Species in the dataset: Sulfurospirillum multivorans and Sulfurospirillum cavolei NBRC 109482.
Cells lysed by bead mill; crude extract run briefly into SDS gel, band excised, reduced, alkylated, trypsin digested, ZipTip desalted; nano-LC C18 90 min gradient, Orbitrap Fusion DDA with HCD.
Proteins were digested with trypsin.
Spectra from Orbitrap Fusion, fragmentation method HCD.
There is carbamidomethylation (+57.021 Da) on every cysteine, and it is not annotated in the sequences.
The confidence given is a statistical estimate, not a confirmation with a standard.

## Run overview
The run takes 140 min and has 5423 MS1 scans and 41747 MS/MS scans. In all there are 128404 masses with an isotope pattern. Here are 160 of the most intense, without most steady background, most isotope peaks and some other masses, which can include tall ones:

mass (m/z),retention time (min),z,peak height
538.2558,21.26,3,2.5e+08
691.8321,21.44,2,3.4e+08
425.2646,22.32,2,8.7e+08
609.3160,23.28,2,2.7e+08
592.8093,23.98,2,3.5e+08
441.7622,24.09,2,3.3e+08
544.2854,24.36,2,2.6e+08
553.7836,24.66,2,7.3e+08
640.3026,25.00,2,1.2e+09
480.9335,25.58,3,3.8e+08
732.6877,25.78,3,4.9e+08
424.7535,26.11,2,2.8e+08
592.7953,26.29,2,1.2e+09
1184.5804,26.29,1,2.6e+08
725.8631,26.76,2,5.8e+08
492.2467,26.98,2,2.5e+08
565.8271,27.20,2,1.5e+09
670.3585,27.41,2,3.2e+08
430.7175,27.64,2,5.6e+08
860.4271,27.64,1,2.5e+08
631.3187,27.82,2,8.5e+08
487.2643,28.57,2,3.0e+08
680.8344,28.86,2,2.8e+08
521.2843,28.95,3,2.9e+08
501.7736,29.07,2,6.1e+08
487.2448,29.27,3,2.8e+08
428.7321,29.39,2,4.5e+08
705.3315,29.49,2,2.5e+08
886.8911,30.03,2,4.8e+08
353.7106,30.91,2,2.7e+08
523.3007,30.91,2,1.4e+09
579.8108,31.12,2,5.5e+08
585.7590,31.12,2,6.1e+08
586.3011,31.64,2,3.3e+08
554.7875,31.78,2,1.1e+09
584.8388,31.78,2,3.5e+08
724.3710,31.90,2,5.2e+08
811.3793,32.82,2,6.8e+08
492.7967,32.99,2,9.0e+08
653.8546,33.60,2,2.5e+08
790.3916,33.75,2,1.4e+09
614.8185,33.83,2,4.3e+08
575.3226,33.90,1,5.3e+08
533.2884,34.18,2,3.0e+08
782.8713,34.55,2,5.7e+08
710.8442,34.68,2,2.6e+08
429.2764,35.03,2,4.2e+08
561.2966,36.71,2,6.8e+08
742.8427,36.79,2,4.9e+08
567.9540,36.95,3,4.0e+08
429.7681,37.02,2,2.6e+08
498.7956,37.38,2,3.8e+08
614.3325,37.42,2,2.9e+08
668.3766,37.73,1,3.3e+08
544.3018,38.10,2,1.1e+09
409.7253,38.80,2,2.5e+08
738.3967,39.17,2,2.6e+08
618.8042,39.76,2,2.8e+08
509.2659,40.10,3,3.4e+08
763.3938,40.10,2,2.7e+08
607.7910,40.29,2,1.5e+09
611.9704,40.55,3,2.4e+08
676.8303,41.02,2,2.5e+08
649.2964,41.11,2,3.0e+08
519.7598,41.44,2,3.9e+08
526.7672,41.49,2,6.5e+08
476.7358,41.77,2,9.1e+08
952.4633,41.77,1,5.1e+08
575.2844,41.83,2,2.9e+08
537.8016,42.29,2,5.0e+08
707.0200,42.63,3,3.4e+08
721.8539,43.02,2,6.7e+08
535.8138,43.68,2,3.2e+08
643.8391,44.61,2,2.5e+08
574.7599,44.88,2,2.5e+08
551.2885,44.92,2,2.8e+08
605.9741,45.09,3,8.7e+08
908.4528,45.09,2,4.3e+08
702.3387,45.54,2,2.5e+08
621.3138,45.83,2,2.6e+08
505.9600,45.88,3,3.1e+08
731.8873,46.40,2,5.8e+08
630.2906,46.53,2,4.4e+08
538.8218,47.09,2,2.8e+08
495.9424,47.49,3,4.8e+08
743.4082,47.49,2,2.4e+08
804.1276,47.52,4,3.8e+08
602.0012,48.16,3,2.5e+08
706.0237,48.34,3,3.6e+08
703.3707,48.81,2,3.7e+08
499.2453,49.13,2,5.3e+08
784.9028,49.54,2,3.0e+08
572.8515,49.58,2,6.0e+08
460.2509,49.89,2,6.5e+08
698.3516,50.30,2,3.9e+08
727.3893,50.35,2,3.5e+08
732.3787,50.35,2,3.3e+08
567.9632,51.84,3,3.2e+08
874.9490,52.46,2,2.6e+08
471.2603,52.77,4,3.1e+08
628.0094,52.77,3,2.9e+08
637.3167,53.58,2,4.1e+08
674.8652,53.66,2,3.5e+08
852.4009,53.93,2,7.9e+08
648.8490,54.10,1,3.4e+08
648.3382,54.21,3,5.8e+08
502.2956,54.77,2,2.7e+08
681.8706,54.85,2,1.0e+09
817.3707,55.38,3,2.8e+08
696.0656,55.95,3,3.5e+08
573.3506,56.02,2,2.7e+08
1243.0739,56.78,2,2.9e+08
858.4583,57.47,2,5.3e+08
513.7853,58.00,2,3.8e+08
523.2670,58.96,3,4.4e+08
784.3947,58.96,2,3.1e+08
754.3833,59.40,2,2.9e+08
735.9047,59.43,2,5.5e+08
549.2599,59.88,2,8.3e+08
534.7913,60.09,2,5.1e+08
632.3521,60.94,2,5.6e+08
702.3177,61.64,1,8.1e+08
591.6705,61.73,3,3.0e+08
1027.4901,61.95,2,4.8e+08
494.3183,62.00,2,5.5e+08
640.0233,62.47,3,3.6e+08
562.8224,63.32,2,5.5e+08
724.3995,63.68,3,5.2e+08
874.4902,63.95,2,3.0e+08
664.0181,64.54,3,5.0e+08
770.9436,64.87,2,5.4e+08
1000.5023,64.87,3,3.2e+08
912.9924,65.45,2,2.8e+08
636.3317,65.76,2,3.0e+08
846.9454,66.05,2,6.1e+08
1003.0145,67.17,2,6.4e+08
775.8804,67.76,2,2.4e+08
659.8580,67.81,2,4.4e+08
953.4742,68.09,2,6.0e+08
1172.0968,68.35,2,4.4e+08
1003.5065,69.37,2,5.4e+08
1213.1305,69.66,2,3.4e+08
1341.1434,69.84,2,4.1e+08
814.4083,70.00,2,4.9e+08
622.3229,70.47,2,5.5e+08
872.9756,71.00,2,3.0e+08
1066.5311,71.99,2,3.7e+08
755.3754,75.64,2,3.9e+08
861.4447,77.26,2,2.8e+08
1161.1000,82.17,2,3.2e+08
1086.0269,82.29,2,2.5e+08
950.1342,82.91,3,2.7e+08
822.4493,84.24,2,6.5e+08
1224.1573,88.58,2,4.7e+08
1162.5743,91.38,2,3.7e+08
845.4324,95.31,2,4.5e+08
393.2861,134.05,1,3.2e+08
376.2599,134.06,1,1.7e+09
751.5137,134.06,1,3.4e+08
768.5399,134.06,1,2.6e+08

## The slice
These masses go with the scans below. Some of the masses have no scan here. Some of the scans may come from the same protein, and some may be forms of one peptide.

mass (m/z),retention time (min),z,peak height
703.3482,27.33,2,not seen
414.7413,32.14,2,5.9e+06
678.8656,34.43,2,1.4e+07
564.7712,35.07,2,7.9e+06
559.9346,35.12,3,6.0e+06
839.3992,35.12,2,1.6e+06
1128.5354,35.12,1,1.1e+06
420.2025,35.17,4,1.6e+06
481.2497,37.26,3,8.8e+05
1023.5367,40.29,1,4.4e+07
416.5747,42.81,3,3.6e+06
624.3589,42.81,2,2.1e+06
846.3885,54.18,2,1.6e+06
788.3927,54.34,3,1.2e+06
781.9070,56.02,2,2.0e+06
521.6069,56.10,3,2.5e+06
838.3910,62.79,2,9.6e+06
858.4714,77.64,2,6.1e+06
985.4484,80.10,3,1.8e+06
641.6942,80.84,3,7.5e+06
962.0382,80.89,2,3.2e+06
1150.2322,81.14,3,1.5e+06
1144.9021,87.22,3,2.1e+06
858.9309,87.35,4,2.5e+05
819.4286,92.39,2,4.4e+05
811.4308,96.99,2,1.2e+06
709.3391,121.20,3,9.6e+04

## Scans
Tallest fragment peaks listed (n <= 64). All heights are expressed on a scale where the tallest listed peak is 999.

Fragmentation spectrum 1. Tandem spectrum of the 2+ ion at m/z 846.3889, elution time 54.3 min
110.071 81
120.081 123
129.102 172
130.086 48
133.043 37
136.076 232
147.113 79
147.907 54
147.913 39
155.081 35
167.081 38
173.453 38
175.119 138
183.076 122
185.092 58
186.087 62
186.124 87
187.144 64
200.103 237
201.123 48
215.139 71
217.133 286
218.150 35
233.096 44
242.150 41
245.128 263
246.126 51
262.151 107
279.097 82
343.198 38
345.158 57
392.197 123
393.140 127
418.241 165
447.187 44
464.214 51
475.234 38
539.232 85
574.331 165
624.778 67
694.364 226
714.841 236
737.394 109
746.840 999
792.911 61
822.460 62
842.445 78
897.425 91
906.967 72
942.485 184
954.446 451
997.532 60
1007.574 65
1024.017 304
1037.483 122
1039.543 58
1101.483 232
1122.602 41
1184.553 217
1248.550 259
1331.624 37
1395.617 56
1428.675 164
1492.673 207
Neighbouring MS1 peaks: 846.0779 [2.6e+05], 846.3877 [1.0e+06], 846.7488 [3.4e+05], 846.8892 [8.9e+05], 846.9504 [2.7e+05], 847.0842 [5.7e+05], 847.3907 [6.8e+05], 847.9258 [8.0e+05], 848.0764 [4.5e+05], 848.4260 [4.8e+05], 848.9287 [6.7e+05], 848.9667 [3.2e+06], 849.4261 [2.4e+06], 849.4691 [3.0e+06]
Suggested sequence: AQPFFM(+15.99)GCYGVGVSR
Estimated confidence: 99%
Could also be: none
Assignments:
175.119	y1
262.151	y2
418.241	y4
574.331	y6
737.394	y7
897.425	y8
954.446	y9
1101.483	y10
1248.550	y11
624.778	y11^2
1395.617	y12
1492.673	y13
746.840	y13^2
200.103	b2
1037.483	y10-CH4SO
1184.553	y11-CH4SO
1331.624	y12-CH4SO
1428.675	y13-CH4SO
714.841	y13-CH4SO^2
183.076	b2-NH3
217.133	int PF-CO
245.128	int PF
343.198	int VGVS
392.197	int PFF
539.232	int PFFM(+15.99)
120.081	immonium F
133.043	immonium C(cam)
136.076	immonium Y

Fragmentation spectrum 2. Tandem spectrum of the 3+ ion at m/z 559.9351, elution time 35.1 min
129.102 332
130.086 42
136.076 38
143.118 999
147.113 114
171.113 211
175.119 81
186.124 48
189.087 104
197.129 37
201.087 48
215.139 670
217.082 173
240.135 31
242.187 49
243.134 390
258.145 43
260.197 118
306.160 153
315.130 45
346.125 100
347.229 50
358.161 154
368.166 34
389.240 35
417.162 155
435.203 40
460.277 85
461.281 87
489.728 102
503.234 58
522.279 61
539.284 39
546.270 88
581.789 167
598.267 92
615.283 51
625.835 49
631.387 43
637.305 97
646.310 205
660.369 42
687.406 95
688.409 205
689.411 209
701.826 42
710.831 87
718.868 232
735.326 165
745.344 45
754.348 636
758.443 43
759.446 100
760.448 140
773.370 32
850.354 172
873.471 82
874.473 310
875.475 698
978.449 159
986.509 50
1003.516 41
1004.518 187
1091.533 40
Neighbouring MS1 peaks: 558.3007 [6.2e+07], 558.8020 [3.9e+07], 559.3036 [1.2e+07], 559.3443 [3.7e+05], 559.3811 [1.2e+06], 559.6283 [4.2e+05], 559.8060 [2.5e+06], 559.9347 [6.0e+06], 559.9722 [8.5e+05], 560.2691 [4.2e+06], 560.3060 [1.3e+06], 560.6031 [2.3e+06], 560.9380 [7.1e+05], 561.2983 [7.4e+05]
Suggested sequence: GISEEAIKDHYEMR
Estimated confidence: 99%
Could also be: none
Assignments:
175.119	y1
306.160	y2
435.203	y3
598.267	y4
735.326	y5
368.166	y5^2
850.354	y6
978.449	y7
489.728	y7^2
1091.533	y8
546.270	y8^2
581.789	y9^2
646.310	y10^2
710.831	y11^2
754.348	y12^2
503.234	y12^3
171.113	b2
258.145	b3
417.162	y6-NH3^2
637.305	y10-H2O^2
701.826	y11-H2O^2
745.344	y12-H2O^2
240.135	b3-H2O
143.118	a2
189.087	int SE-CO
201.087	int EA
217.082	int SE
242.187	int IK
346.125	int SEE
136.076	immonium Y

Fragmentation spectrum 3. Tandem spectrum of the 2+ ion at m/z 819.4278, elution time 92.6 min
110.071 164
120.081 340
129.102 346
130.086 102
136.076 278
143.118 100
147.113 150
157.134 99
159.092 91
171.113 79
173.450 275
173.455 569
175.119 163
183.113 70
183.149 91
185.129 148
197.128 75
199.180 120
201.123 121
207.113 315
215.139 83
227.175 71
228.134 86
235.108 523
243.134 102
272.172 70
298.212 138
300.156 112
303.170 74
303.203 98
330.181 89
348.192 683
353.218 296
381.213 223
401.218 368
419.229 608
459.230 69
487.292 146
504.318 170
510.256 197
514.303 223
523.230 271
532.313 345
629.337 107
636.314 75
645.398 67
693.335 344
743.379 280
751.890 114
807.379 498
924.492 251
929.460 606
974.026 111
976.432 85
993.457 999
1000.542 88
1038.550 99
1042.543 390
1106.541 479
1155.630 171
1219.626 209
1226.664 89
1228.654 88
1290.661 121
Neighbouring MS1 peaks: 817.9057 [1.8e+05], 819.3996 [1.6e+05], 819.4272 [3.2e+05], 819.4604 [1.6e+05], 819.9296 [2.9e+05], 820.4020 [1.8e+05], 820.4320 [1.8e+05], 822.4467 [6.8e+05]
Suggested sequence: SFLALLWNGLSM(+15.99)NR
Estimated confidence: 99%
Could also be: none
Assignments:
175.119	y1
523.230	y4
636.314	y5
693.335	y6
807.379	y7
993.457	y8
1106.541	y9
1219.626	y10
1290.661	y11
235.108	b2
348.192	b3
419.229	b4
532.313	b5
645.398	b6
459.230	y4-CH4SO
629.337	y6-CH4SO
743.379	y7-CH4SO
929.460	y8-CH4SO
976.432	y8-NH3
1042.543	y9-CH4SO
1155.630	y10-CH4SO
1226.664	y11-CH4SO
330.181	b3-H2O
401.218	b4-H2O
514.303	b5-H2O
207.113	a2
504.318	a5
143.118	int GL-CO
157.134	int LA-CO
171.113	int GL
183.113	int LS-H2O
185.129	int LA
199.180	int LL-CO
201.123	int LS
227.175	int LL
298.212	int LAL
120.081	immonium F
159.092	immonium W

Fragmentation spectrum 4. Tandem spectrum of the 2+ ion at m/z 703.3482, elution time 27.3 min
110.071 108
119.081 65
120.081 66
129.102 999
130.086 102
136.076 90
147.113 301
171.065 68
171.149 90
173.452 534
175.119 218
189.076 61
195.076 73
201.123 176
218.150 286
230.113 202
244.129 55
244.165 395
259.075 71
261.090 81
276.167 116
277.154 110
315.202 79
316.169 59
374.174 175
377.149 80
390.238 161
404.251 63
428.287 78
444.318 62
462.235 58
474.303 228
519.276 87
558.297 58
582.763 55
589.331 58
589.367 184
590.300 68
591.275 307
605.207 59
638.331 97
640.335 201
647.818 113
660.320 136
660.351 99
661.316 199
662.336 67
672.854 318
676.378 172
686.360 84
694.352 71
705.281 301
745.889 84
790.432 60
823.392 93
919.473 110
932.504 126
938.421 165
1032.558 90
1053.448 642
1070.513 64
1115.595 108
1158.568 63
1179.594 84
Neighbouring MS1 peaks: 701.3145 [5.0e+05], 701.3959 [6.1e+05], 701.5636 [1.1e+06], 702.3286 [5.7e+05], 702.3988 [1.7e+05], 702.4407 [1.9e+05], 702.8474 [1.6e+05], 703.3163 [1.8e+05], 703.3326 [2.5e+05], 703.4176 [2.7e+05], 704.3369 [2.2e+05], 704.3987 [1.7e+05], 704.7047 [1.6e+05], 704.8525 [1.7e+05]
Suggested sequence: not identified

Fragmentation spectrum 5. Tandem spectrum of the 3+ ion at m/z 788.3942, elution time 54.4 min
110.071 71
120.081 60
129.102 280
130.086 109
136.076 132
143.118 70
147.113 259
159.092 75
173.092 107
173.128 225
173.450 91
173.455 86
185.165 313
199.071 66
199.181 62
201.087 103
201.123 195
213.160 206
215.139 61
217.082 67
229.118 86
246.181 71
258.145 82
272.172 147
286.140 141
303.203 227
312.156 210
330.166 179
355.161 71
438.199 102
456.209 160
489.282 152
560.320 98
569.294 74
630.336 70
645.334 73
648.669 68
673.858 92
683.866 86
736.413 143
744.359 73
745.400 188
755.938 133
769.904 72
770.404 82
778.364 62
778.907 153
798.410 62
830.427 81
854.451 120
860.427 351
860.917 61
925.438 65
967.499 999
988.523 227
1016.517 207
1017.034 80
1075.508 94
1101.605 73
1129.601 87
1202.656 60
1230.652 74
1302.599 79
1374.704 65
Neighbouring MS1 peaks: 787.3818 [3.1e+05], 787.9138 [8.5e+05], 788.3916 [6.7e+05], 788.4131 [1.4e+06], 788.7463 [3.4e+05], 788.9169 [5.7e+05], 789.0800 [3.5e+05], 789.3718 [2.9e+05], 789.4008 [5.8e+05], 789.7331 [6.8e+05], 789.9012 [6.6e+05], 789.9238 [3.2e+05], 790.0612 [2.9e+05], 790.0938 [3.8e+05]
Suggested sequence: LVTAQEYAAISLAEHDQM(+15.99)VEK isolated at M+1
Estimated confidence: 65%
Could also be: LVTAQEYAAISLAEH(+15.99)DQMVEK isolated at M+1, 20%
The doubt is over which residue is modified.
Assignments under the best match:
147.113	y1
1302.599	y11
860.917	y15^2
925.438	y16^2
1075.508	y19^2
213.160	b2
129.102	y1-H2O
130.086	y1-NH3
258.145	y2-H2O
185.165	a2
110.071	immonium H
136.076	immonium Y

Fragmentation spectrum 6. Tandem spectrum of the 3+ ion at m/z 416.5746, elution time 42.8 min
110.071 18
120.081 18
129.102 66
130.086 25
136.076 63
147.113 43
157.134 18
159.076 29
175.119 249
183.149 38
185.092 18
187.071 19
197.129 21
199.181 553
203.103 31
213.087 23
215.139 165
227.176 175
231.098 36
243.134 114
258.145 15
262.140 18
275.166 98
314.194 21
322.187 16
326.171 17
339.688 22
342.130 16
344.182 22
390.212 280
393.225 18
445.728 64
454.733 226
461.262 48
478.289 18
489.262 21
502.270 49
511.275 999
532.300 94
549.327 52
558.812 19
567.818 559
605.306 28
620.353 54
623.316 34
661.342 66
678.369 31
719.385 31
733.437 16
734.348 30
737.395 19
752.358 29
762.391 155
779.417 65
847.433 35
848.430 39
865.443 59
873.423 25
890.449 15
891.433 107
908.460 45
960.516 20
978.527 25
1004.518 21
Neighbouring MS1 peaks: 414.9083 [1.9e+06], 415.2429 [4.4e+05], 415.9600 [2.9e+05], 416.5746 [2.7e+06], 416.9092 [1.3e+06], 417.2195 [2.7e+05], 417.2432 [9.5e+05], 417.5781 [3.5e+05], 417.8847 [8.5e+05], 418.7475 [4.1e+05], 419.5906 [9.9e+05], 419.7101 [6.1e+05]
Suggested sequence: ILLETEAFRR
Estimated confidence: 99%
Could also be: none
Assignments:
175.119	y1
478.289	y3
549.327	y4
275.166	y4^2
678.369	y5
339.688	y5^2
779.417	y6
390.212	y6^2
908.460	y7
454.733	y7^2
511.275	y8^2
567.818	y9^2
227.176	b2
314.194	y2-NH3
461.262	y3-NH3
532.300	y4-NH3
661.342	y5-NH3
762.391	y6-NH3
890.449	y7-H2O
891.433	y7-NH3
445.728	y7-H2O^2
1004.518	y8-NH3
502.270	y8-H2O^2
558.812	y9-H2O^2
199.181	a2
203.103	int ET-CO
213.087	int ET-H2O
215.139	int LE-CO
231.098	int ET
243.134	int LE
326.171	int LET-H2O
344.182	int LET
120.081	immonium F

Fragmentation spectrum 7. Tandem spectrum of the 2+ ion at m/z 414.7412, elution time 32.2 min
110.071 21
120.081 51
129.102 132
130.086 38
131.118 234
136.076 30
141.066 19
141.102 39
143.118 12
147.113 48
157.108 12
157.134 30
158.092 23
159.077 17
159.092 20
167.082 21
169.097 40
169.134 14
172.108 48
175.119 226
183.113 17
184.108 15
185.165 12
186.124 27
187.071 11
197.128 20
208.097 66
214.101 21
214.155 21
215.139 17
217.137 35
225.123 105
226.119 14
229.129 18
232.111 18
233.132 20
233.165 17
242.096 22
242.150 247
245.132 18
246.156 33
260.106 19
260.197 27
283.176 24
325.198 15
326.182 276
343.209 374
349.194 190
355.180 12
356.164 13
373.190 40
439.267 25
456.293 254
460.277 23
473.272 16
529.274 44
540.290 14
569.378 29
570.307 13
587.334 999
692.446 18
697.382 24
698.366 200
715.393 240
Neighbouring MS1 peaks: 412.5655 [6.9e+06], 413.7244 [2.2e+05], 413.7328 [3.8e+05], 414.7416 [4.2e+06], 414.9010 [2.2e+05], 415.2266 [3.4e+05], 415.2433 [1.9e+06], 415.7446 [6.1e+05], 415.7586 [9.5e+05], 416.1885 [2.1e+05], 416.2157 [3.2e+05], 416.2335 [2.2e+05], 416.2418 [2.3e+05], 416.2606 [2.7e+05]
Suggested sequence: IQMLPAR
Estimated confidence: 99%
Could also be: none
Assignments:
175.119	y1
246.156	y2
343.209	y3
456.293	y4
587.334	y5
715.393	y6
242.150	b2
373.190	b3
157.108	y1-H2O
158.092	y1-NH3
229.129	y2-NH3
325.198	y3-H2O
326.182	y3-NH3
439.267	y4-NH3
570.307	y5-NH3
698.366	y6-NH3
225.123	b2-NH3
355.180	b3-H2O
356.164	b3-NH3
214.155	a2
141.102	int PA-CO
169.097	int PA
217.137	int ML-CO
232.111	int QM-CO
245.132	int ML
260.106	int QM

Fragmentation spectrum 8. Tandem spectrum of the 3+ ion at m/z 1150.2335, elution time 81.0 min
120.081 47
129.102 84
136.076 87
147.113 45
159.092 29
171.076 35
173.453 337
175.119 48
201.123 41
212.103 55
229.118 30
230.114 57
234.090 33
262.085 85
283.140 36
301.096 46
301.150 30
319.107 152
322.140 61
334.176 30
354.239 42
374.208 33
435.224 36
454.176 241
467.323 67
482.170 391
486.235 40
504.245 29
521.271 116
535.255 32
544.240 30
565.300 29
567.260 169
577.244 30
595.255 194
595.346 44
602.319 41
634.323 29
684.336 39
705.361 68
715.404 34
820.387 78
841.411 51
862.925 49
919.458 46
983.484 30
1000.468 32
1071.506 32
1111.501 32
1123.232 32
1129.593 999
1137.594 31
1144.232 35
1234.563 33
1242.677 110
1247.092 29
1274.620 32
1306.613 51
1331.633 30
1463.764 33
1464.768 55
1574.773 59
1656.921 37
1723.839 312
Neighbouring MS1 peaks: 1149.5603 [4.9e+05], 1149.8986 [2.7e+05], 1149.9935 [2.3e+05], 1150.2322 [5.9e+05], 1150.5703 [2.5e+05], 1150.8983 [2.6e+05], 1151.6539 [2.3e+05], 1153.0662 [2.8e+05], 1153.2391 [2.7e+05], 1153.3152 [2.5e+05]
Suggested sequence: QTAPYLLDIIVSNGKDEAQSAYAEEM(+15.99)YTALK
Estimated confidence: 90%
Could also be: none
Assignments:
147.113	y1
595.346	y5
1000.468	y8
1071.506	y9
1234.563	y10
1111.501	y20^2
1331.633	y24^2
1574.773	y28^2
230.114	b2
301.150	b3
129.102	y1-H2O
212.103	b2-H2O
283.140	b3-H2O
544.240	b5-NH3
1144.232	precursor-H2O^3
136.076	immonium Y

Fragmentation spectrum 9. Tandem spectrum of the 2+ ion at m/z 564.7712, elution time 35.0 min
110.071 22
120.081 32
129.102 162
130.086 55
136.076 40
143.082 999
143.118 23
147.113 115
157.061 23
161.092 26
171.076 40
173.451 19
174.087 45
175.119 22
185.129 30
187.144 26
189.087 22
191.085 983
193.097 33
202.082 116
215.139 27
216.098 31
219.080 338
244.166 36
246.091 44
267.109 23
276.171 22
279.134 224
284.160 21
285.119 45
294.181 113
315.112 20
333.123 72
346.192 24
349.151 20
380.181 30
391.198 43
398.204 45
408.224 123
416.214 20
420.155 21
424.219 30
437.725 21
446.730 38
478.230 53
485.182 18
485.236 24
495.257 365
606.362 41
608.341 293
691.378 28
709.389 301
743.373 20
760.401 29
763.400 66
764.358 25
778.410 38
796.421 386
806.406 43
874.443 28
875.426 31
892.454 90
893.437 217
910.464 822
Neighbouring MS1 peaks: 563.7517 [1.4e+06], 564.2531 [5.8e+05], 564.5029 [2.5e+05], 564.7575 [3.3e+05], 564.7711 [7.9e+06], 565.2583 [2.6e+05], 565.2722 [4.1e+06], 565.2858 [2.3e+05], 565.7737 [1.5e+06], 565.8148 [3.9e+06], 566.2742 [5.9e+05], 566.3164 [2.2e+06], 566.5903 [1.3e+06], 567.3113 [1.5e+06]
Suggested sequence: SMNSTLSNFK
Estimated confidence: 99%
Could also be: none
Assignments:
147.113	y1
294.181	y2
408.224	y3
495.257	y4
608.341	y5
709.389	y6
796.421	y7
910.464	y8
219.080	b2
333.123	b3
420.155	b4
129.102	y1-H2O
130.086	y1-NH3
276.171	y2-H2O
391.198	y3-NH3
478.230	y4-NH3
691.378	y6-H2O
346.192	y6-H2O^2
778.410	y7-H2O
892.454	y8-H2O
893.437	y8-NH3
446.730	y8-H2O^2
315.112	b3-H2O
191.085	a2
161.092	int ST-CO
171.076	int ST-H2O
174.087	int NS-CO
187.144	int TL-CO
189.087	int ST
202.082	int NS
215.139	int TL
246.091	int MN
349.151	int SNF
416.214	int NSTL
120.081	immonium F

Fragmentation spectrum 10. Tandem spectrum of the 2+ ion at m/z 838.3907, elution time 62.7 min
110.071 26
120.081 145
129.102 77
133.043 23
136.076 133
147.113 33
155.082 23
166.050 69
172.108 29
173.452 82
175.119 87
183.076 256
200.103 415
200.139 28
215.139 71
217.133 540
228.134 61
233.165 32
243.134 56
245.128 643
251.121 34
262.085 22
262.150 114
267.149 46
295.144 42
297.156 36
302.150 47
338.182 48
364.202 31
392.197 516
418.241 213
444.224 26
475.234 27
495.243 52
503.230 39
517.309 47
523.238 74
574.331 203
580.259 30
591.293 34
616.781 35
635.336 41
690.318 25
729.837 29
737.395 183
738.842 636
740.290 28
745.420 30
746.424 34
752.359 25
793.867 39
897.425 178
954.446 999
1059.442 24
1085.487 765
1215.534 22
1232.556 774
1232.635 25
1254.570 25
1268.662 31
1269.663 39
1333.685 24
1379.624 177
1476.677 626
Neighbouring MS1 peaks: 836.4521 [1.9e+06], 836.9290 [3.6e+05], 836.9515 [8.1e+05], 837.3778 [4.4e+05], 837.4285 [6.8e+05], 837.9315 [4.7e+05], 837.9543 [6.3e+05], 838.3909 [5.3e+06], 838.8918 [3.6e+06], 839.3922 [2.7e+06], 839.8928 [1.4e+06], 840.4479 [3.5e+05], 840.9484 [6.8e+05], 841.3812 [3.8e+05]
Against scan 1, this peptide measures about 16.00 Da lighter. The peaks in common include that scan's b2, y1, y2, y4, y6, y7, y8 and y9. Shifted by that mass, divided by the ion's charge: scan 1's y10 to 1085.487, y11 to 1232.556, y11^2 to 616.781, y12 to 1379.624, y13 to 1476.677.
Suggested sequence: AQPFFMGCYGVGVSR
Estimated confidence: 99%
Could also be: none
Assignments:
175.119	y1
262.150	y2
418.241	y4
517.309	y5
574.331	y6
737.395	y7
897.425	y8
954.446	y9
1085.487	y10
1232.556	y11
616.781	y11^2
1379.624	y12
690.318	y12^2
1476.677	y13
738.842	y13^2
200.103	b2
297.156	b3
444.224	b4
591.293	b5
1215.534	y11-NH3
729.837	y13-H2O^2
793.867	y14-H2O^2
183.076	b2-NH3
172.108	a2
217.133	int PF-CO
245.128	int PF
267.149	int FF-CO
295.144	int FF
392.197	int PFF
523.238	int PFFM
580.259	int PFFMG
740.290	int PFFMGC
120.081	immonium F
133.043	immonium C(cam)
136.076	immonium Y

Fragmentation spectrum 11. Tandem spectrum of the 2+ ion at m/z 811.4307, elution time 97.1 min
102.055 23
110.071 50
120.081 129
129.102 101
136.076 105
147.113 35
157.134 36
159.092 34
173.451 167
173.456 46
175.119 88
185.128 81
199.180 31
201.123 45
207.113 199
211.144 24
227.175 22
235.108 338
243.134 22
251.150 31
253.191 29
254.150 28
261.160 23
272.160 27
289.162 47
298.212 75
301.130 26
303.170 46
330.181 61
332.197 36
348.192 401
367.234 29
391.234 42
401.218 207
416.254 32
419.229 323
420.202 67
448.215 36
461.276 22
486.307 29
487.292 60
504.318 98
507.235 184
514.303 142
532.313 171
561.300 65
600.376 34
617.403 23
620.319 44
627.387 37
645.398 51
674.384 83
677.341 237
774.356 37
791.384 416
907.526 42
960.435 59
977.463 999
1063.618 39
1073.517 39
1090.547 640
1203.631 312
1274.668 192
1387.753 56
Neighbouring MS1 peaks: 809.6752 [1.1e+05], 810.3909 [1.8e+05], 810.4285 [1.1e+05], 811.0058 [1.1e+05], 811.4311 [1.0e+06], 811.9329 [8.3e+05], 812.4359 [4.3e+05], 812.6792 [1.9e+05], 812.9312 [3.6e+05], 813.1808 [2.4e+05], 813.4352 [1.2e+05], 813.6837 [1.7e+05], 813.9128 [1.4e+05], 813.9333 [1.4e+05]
Against scan 3, the neutral mass is about 15.99 Da lighter. Recurring here: scan 3's b2, b3, b4, b5, b6 and y1. Moved by the same mass: that scan's y4 to 507.235, y5 to 620.319, y6 to 677.341, y7 to 791.384, y8 to 977.463.
Suggested sequence: SFLALLWNGLSMNR
Estimated confidence: 99%
Could also be: none
Assignments:
175.119	y1
289.162	y2
420.202	y3
507.235	y4
620.319	y5
677.341	y6
791.384	y7
977.463	y8
1090.547	y9
1203.631	y10
1274.668	y11
1387.753	y12
235.108	b2
348.192	b3
419.229	b4
532.313	b5
645.398	b6
774.356	y7-NH3
960.435	y8-NH3
1073.517	y9-NH3
330.181	b3-H2O
401.218	b4-H2O
514.303	b5-H2O
627.387	b6-H2O
207.113	a2
391.234	a4
504.318	a5
617.403	a6
157.134	int LA-CO
185.128	int LA
199.180	int LL-CO
201.123	int LS
227.175	int LL
261.160	int FL
298.212	int LAL
301.130	int WN
332.197	int FLA
120.081	immonium F
159.092	immonium W

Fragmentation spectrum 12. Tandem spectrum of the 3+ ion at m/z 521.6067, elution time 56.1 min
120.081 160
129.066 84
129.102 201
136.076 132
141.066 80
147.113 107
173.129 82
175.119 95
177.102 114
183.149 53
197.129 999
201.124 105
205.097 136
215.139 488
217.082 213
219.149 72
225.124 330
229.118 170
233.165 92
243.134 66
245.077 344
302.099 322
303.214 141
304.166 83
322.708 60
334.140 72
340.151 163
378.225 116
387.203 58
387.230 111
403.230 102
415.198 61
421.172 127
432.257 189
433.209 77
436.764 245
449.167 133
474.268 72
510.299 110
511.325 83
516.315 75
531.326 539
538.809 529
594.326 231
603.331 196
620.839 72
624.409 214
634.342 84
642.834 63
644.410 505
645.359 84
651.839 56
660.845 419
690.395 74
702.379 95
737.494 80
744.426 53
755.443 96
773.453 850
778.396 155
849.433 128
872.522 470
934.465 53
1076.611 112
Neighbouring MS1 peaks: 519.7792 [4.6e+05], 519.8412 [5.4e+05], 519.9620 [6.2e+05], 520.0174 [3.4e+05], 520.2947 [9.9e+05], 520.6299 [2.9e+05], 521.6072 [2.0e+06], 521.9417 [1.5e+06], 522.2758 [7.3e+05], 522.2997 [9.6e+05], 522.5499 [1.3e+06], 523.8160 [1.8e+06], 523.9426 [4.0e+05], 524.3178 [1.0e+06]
Suggested sequence: ELDEGFVEIVERK
Estimated confidence: 99%
Could also be: none
Assignments:
147.113	y1
303.214	y2
432.257	y3
531.326	y4
644.410	y5
322.708	y5^2
773.453	y6
387.230	y6^2
872.522	y7
436.764	y7^2
510.299	y8^2
1076.611	y9
538.809	y9^2
603.331	y10^2
660.845	y11^2
243.134	b2
129.102	y1-H2O
755.443	y6-H2O
378.225	y6-H2O^2
594.326	y10-H2O^2
651.839	y11-H2O^2
225.124	b2-H2O
340.151	b3-H2O
215.139	a2
177.102	int GF-CO
201.124	int LD-CO
205.097	int GF
217.082	int DE-CO
229.118	int LD
245.077	int DE
302.099	int DEG
304.166	int GFV
334.140	int EGF
433.209	int EGFV
449.167	int DEGF
120.081	immonium F

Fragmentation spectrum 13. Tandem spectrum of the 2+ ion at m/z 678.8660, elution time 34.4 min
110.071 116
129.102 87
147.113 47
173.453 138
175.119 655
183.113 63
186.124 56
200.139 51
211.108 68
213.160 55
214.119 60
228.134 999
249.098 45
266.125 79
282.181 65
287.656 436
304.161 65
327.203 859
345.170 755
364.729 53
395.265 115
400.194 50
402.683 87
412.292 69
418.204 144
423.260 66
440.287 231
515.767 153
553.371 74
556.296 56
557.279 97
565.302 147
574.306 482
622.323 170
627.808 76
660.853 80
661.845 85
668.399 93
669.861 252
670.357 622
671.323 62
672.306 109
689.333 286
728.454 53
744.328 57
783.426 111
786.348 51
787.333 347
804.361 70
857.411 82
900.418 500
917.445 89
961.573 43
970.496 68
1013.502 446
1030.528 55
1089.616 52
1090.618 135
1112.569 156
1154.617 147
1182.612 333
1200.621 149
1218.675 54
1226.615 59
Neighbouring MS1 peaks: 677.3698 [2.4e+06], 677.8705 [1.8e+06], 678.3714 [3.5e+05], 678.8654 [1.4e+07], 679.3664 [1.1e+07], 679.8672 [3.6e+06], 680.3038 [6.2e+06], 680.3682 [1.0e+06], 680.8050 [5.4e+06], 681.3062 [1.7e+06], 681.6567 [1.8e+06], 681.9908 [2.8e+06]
Suggested sequence: LNVLLDDRNER
Estimated confidence: 99%
Could also be: none
Assignments:
175.119	y1
304.161	y2
418.204	y3
574.306	y4
689.333	y5
345.170	y5^2
804.361	y6
402.683	y6^2
917.445	y7
1030.528	y8
515.767	y8^2
565.302	y9^2
622.323	y10^2
228.134	b2
327.203	b3
440.287	b4
553.371	b5
668.399	b6
783.426	b7
1182.612	b10
400.194	y3-H2O
556.296	y4-H2O
557.279	y4-NH3
671.323	y5-H2O
672.306	y5-NH3
786.348	y6-H2O
787.333	y6-NH3
900.418	y7-NH3
1013.502	y8-NH3
1112.569	y9-NH3
1226.615	y10-NH3
211.108	b2-NH3
423.260	b4-NH3
200.139	a2
412.292	a4
1154.617	a10
669.861	precursor-H2O^2
670.357	precursor-NH3^2
186.124	int NV-CO
213.160	int VL
214.119	int NV

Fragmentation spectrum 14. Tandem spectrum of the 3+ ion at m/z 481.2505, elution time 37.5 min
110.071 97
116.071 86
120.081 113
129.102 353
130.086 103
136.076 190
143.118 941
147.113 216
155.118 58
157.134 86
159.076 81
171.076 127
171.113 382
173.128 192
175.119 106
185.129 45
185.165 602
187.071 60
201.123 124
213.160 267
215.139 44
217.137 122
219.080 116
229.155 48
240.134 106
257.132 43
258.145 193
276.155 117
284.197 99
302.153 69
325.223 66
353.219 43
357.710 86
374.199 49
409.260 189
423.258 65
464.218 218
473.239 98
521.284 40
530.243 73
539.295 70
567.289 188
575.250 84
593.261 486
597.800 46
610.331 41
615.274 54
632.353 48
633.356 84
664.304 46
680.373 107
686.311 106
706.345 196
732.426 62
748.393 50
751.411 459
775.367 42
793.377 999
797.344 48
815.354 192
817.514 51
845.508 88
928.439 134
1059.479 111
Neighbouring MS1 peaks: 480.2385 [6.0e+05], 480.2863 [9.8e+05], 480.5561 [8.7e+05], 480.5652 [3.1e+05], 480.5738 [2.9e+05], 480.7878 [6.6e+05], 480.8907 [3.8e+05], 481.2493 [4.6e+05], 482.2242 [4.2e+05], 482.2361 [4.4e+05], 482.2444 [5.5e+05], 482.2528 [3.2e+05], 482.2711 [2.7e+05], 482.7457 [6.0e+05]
Suggested sequence: LVAVMIEASHDEK
Estimated confidence: 99%
Could also be: none
Assignments:
147.113	y1
276.155	y2
615.274	y5
686.311	y6
815.354	y7
928.439	y8
1059.479	y9
530.243	y9^2
213.160	b2
284.197	b3
129.102	y1-H2O
130.086	y1-NH3
258.145	y2-H2O
797.344	y7-H2O
185.165	a2
302.153	int AVM
110.071	immonium H

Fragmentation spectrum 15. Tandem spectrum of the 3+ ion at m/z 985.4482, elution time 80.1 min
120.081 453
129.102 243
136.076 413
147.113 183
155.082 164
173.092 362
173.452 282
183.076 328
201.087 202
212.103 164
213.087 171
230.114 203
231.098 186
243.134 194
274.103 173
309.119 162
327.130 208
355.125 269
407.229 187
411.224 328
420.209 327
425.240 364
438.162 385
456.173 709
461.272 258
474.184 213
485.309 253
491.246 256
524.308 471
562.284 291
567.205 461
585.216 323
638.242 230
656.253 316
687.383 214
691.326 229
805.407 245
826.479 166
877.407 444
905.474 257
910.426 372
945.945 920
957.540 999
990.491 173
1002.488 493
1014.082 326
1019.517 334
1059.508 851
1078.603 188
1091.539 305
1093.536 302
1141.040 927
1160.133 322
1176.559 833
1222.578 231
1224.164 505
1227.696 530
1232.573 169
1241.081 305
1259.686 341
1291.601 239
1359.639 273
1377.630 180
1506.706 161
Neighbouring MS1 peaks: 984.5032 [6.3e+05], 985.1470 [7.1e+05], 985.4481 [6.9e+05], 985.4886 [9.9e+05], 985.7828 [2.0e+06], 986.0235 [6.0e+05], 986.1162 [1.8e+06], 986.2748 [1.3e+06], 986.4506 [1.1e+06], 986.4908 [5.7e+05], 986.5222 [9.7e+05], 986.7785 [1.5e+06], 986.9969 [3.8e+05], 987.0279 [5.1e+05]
Suggested sequence: EAGDTEAYNIANQAFHMTIWEAAGSEK
Estimated confidence: 99%
Could also be: none
Assignments:
147.113	y1
420.209	y4
491.246	y5
562.284	y6
691.326	y7
877.407	y8
990.491	y9
1091.539	y10
1222.578	y11
1359.639	y12
1506.706	y13
910.426	y16^2
945.945	y17^2
1002.488	y18^2
1059.508	y19^2
1141.040	y20^2
1176.559	y21^2
1241.081	y22^2
1291.601	y23^2
1377.630	y25^2
201.087	b2
474.184	b5
129.102	y1-H2O
1232.573	y22-NH3^2
183.076	b2-H2O
355.125	b4-H2O
456.173	b5-H2O
585.216	b6-H2O
656.253	b7-H2O
173.092	a2
230.114	a3
213.087	int TE-H2O
231.098	int TE
274.103	int GDT
120.081	immonium F
136.076	immonium Y
Looks chimeric with: STFDKNVIGGIGSFAGAYELPLGYQKPVILGATDGVGTK (4+, m/z 986.02): y5 461.272, y9 805.407, b8 905.474, b10 1019.517, y13 1227.696

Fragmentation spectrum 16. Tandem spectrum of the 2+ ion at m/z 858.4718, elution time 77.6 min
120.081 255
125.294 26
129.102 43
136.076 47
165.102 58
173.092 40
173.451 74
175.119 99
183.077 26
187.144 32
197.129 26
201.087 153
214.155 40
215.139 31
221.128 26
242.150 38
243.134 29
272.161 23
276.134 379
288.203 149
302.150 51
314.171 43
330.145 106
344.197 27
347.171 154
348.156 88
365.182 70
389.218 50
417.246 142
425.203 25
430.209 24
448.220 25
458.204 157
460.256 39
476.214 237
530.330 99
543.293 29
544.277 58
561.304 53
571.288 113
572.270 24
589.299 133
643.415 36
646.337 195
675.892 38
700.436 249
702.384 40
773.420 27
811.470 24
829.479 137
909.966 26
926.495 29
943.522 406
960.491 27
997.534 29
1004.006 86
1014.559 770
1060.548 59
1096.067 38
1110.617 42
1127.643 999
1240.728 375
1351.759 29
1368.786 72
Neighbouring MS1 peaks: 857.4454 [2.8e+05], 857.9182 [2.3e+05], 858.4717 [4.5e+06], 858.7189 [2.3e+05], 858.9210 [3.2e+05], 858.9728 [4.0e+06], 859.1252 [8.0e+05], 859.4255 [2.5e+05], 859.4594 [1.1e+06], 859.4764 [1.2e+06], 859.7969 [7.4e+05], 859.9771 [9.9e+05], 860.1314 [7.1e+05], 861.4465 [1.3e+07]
Suggested sequence: EAFQILANEGLIELR
Estimated confidence: 99%
Could also be: none
Assignments:
175.119	y1
288.203	y2
417.246	y3
530.330	y4
643.415	y5
700.436	y6
829.479	y7
943.522	y8
1014.559	y9
1127.643	y10
1240.728	y11
1368.786	y12
201.087	b2
348.156	b3
476.214	b4
589.299	b5
702.384	b6
773.420	b7
811.470	y7-H2O
926.495	y8-NH3
997.534	y9-NH3
1110.617	y10-NH3
1351.759	y12-NH3
675.892	y12-H2O^2
183.077	b2-H2O
330.145	b3-H2O
458.204	b4-H2O
571.288	b5-H2O
572.270	b5-NH3
173.092	a2
448.220	a4
561.304	a5
214.155	int QI-CO
215.139	int IE-CO
242.150	int QI
243.134	int IE
276.134	int FQ
347.171	int AFQ
389.218	int FQI
460.256	int AFQI
120.081	immonium F

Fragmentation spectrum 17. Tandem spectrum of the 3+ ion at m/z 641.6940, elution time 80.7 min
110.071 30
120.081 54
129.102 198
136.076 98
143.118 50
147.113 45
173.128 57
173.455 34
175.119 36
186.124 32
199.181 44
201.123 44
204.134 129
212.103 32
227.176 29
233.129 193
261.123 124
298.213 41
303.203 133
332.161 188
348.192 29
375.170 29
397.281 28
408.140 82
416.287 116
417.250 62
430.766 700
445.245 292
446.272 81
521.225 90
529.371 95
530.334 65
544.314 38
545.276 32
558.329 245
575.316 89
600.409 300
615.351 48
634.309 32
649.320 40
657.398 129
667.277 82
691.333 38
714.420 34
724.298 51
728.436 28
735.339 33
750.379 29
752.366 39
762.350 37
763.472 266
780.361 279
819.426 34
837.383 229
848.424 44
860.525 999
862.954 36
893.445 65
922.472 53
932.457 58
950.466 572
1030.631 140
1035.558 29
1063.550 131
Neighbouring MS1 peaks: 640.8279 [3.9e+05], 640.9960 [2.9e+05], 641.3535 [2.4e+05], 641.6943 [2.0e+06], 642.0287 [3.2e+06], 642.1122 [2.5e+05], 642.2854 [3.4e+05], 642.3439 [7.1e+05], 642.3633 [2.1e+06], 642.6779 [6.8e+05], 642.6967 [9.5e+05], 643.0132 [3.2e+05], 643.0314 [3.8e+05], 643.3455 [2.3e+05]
Suggested sequence: MKDYELIGLPYALIVGK
Estimated confidence: 99%
Could also be: none
Assignments:
147.113	y1
204.134	y2
303.203	y3
416.287	y4
529.371	y5
600.409	y6
763.472	y7
860.525	y8
430.766	y8^2
1030.631	y10
375.170	b3
667.277	b5
780.361	b6
893.445	b7
950.466	b8
1063.550	b9
129.102	y1-H2O
186.124	y2-H2O
762.350	b6-H2O
932.457	b8-H2O
752.366	a6
922.472	a8
1035.558	a9
199.181	int LI-CO
227.176	int LI
233.129	int PY-CO
261.123	int PY
298.213	int ALI
332.161	int PYA
348.192	int YAL
397.281	int LIGL
408.140	int DYE
445.245	int LPYA
521.225	int DYEL
558.329	int PYALI
657.398	int PYALIV
136.076	immonium Y

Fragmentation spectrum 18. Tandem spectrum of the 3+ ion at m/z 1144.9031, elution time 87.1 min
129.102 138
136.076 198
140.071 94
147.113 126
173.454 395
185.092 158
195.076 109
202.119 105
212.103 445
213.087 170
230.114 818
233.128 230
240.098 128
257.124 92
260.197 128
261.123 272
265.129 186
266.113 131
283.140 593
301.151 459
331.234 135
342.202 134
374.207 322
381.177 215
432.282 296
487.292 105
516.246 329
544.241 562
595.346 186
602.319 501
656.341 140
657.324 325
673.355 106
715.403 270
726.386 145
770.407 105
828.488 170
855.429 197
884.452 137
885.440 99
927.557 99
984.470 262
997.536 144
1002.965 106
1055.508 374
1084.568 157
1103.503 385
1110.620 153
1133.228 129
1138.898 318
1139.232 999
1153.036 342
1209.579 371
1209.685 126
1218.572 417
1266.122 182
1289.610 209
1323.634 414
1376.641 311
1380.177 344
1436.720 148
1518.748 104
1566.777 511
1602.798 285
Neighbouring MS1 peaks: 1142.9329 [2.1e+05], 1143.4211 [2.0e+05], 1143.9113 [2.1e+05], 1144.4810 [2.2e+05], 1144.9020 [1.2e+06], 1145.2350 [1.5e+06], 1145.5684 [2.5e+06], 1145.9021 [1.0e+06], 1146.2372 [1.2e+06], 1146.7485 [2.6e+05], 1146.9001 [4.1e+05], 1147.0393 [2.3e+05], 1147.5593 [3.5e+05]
Relative to scan 8, the neutral mass is about 15.99 Da lighter. Recurring here: scan 8's b2, b3, y1 and y5. Shifted by that mass, divided by the ion's charge: that scan's y8 to 984.470, y9 to 1055.508, y10 to 1218.572, y20^2 to 1103.503, y24^2 to 1323.634.
Suggested sequence: QTAPYLLDIIVSNGKDEAQSAYAEEMYTALK
Estimated confidence: 99%
Could also be: none
Assignments:
147.113	y1
260.197	y2
331.234	y3
432.282	y4
595.346	y5
726.386	y6
855.429	y7
984.470	y8
1055.508	y9
1218.572	y10
1289.610	y11
1376.641	y12
1002.965	y18^2
1103.503	y20^2
1153.036	y21^2
1209.579	y22^2
1266.122	y23^2
1323.634	y24^2
1380.177	y25^2
1436.720	y26^2
1566.777	y28^2
230.114	b2
301.151	b3
129.102	y1-H2O
212.103	b2-H2O
213.087	b2-NH3
283.140	b3-H2O
381.177	b4-NH3
544.241	b5-NH3
656.341	b6-H2O
657.324	b6-NH3
770.407	b7-NH3
884.452	b8-H2O
885.440	b8-NH3
997.536	b9-H2O
1110.620	b10-H2O
1209.685	b11-H2O
202.119	a2
1138.898	precursor-H2O^3
1139.232	precursor-NH3^3
233.128	int PY-CO
261.123	int PY
342.202	int LLD
374.207	int PYL
487.292	int PYLL
602.319	int PYLLD
715.403	int PYLLDI
136.076	immonium Y

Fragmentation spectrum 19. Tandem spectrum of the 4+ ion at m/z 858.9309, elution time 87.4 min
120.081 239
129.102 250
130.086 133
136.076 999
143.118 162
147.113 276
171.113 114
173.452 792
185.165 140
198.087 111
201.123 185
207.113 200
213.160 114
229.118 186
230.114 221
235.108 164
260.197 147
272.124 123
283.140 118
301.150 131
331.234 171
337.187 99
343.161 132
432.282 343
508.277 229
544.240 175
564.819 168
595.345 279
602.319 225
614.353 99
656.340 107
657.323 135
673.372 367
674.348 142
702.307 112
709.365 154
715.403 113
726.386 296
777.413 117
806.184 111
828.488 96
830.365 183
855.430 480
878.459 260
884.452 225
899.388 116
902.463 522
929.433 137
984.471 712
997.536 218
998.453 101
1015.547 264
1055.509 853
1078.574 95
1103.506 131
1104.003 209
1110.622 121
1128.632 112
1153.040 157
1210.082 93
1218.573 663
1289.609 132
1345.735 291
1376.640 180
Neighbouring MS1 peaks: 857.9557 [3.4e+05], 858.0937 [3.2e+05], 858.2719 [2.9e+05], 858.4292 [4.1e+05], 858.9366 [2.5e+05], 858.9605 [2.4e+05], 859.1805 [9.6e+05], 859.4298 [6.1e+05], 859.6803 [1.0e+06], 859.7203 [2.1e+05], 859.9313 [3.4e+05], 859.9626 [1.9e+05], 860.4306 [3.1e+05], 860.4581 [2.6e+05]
The same neutral mass as scan 18, at another charge and at about the same time. Recurring here: scan 18's y7, y8, y9, y10, y11, y12, y20^2 and y21^2.
Suggested sequence: QTAPYLLDIIVSNGKDEAQSAYAEEMYTALK
Estimated confidence: 99%
Could also be: none
Assignments:
147.113	y1
260.197	y2
331.234	y3
432.282	y4
595.345	y5
726.386	y6
855.430	y7
984.471	y8
1055.509	y9
1218.573	y10
1289.609	y11
1376.640	y12
1103.506	y20^2
1153.040	y21^2
230.114	b2
301.150	b3
674.348	b6
902.463	b8
1015.547	b9
1128.632	b10
129.102	y1-H2O
130.086	y1-NH3
709.365	y6-NH3
283.140	b3-H2O
544.240	b5-NH3
656.340	b6-H2O
657.323	b6-NH3
884.452	b8-H2O
997.536	b9-H2O
1110.622	b10-H2O
185.165	int IV-CO
201.123	int LD-CO
207.113	int AY-CO
213.160	int IV
229.118	int LD
235.108	int AY
602.319	int PYLLD
715.403	int PYLLDI
136.076	immonium Y
1104.003	y20^2 M+1

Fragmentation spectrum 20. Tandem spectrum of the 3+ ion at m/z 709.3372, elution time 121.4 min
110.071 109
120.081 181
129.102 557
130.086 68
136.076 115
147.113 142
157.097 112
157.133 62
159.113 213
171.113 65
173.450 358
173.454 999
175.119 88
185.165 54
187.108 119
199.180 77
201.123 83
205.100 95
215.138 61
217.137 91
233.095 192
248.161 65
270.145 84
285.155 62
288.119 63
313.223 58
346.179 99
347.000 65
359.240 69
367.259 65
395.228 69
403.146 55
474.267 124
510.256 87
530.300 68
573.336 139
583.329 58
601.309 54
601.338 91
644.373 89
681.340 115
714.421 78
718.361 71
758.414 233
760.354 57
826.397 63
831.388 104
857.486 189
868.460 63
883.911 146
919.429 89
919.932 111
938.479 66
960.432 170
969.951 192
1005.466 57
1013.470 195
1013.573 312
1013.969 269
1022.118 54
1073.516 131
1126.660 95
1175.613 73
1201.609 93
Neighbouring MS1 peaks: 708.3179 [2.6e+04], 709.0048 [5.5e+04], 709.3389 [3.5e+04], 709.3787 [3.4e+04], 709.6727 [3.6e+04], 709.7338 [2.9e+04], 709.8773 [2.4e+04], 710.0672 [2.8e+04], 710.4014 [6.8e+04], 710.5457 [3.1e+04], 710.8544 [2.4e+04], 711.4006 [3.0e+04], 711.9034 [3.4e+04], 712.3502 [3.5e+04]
Suggested sequence: no reliable match
A peptide near this m/z would explain some peaks: VSTADTDAYKIEASYDFTK (3+, m/z 709.00): y1 147.113, b2 187.108, y2 248.161, y3 395.228, y4 510.256, y6 760.354, y7 831.388, y8 960.432, y9 1073.516, y10 1201.609

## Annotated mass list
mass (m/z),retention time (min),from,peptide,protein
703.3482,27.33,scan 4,no label,-
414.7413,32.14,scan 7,IQMLPAR,"Transcriptional regulator, GntR family (A0AA86DY53)"
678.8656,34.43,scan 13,LNVLLDDRNER,proS
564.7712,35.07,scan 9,SMNSTLSNFK,"Transcriptional regulator, GntR family (A0AA86DY53)"
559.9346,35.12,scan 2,GISEEAIKDHYEMR,"Transcriptional regulator, GntR family (A0AA86DY53)"
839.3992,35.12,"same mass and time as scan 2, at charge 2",GISEEAIKDHYEMR,"Transcriptional regulator, GntR family (A0AA86DY53)"
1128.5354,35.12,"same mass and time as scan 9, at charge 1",SMNSTLSNFK,"Transcriptional regulator, GntR family (A0AA86DY53)"
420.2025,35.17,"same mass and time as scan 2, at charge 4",GISEEAIKDHYEMR,"Transcriptional regulator, GntR family (A0AA86DY53)"
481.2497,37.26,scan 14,LVAVMIEASHDEK,proS
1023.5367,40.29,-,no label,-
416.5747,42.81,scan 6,ILLETEAFRR,"Transcriptional regulator, GntR family (A0AA86DY53)"
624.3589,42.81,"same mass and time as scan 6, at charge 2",ILLETEAFRR,"Transcriptional regulator, GntR family (A0AA86DY53)"
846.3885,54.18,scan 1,AQPFFM(+15.99)GCYGVGVSR,proS
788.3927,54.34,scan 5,LVTAQEYAAISLAEHDQM(+15.99)VEK isolated at M+1 (site uncertain),"Transcriptional regulator, GntR family (A0AA86DY53)"
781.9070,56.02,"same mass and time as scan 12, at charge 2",ELDEGFVEIVERK,proS
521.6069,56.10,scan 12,ELDEGFVEIVERK,proS
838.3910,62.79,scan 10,AQPFFMGCYGVGVSR,proS
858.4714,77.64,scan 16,EAFQILANEGLIELR,"Transcriptional regulator, GntR family (A0AA86DY53)"
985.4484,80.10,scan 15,EAGDTEAYNIANQAFHMTIWEAAGSEK,"Transcriptional regulator, GntR family (A0AA86DY53)"
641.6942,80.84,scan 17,MKDYELIGLPYALIVGK,proS
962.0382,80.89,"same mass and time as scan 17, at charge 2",MKDYELIGLPYALIVGK,proS
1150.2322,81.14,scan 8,QTAPYLLDIIVSNGKDEAQSAYAEEM(+15.99)YTALK,proS
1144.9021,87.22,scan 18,QTAPYLLDIIVSNGKDEAQSAYAEEMYTALK,proS
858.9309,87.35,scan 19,QTAPYLLDIIVSNGKDEAQSAYAEEMYTALK,proS
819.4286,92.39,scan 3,SFLALLWNGLSM(+15.99)NR,"Transcriptional regulator, GntR family (A0AA86DY53)"
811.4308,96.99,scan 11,SFLALLWNGLSMNR,"Transcriptional regulator, GntR family (A0AA86DY53)"
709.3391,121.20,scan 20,no label,-

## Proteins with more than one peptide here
- Scans 1, 8, 10, 12, 13, 14, 17, 18 and 19: 6 peptides of Proline--tRNA ligase (proS, A0AA86ALQ0). These scans cover residues 434-461, 468-498, 502-512 and 517-546 of its 567 residues.
- Scans 2, 3, 5, 6, 7, 9, 11, 15 and 16: 8 peptides of Transcriptional regulator, GntR family (SMUL_0017, A0AA86DY53). These scans cover residues 7-13, 53-67, 76-99, 124-150, 153-187 and 207-216 of its 216 residues.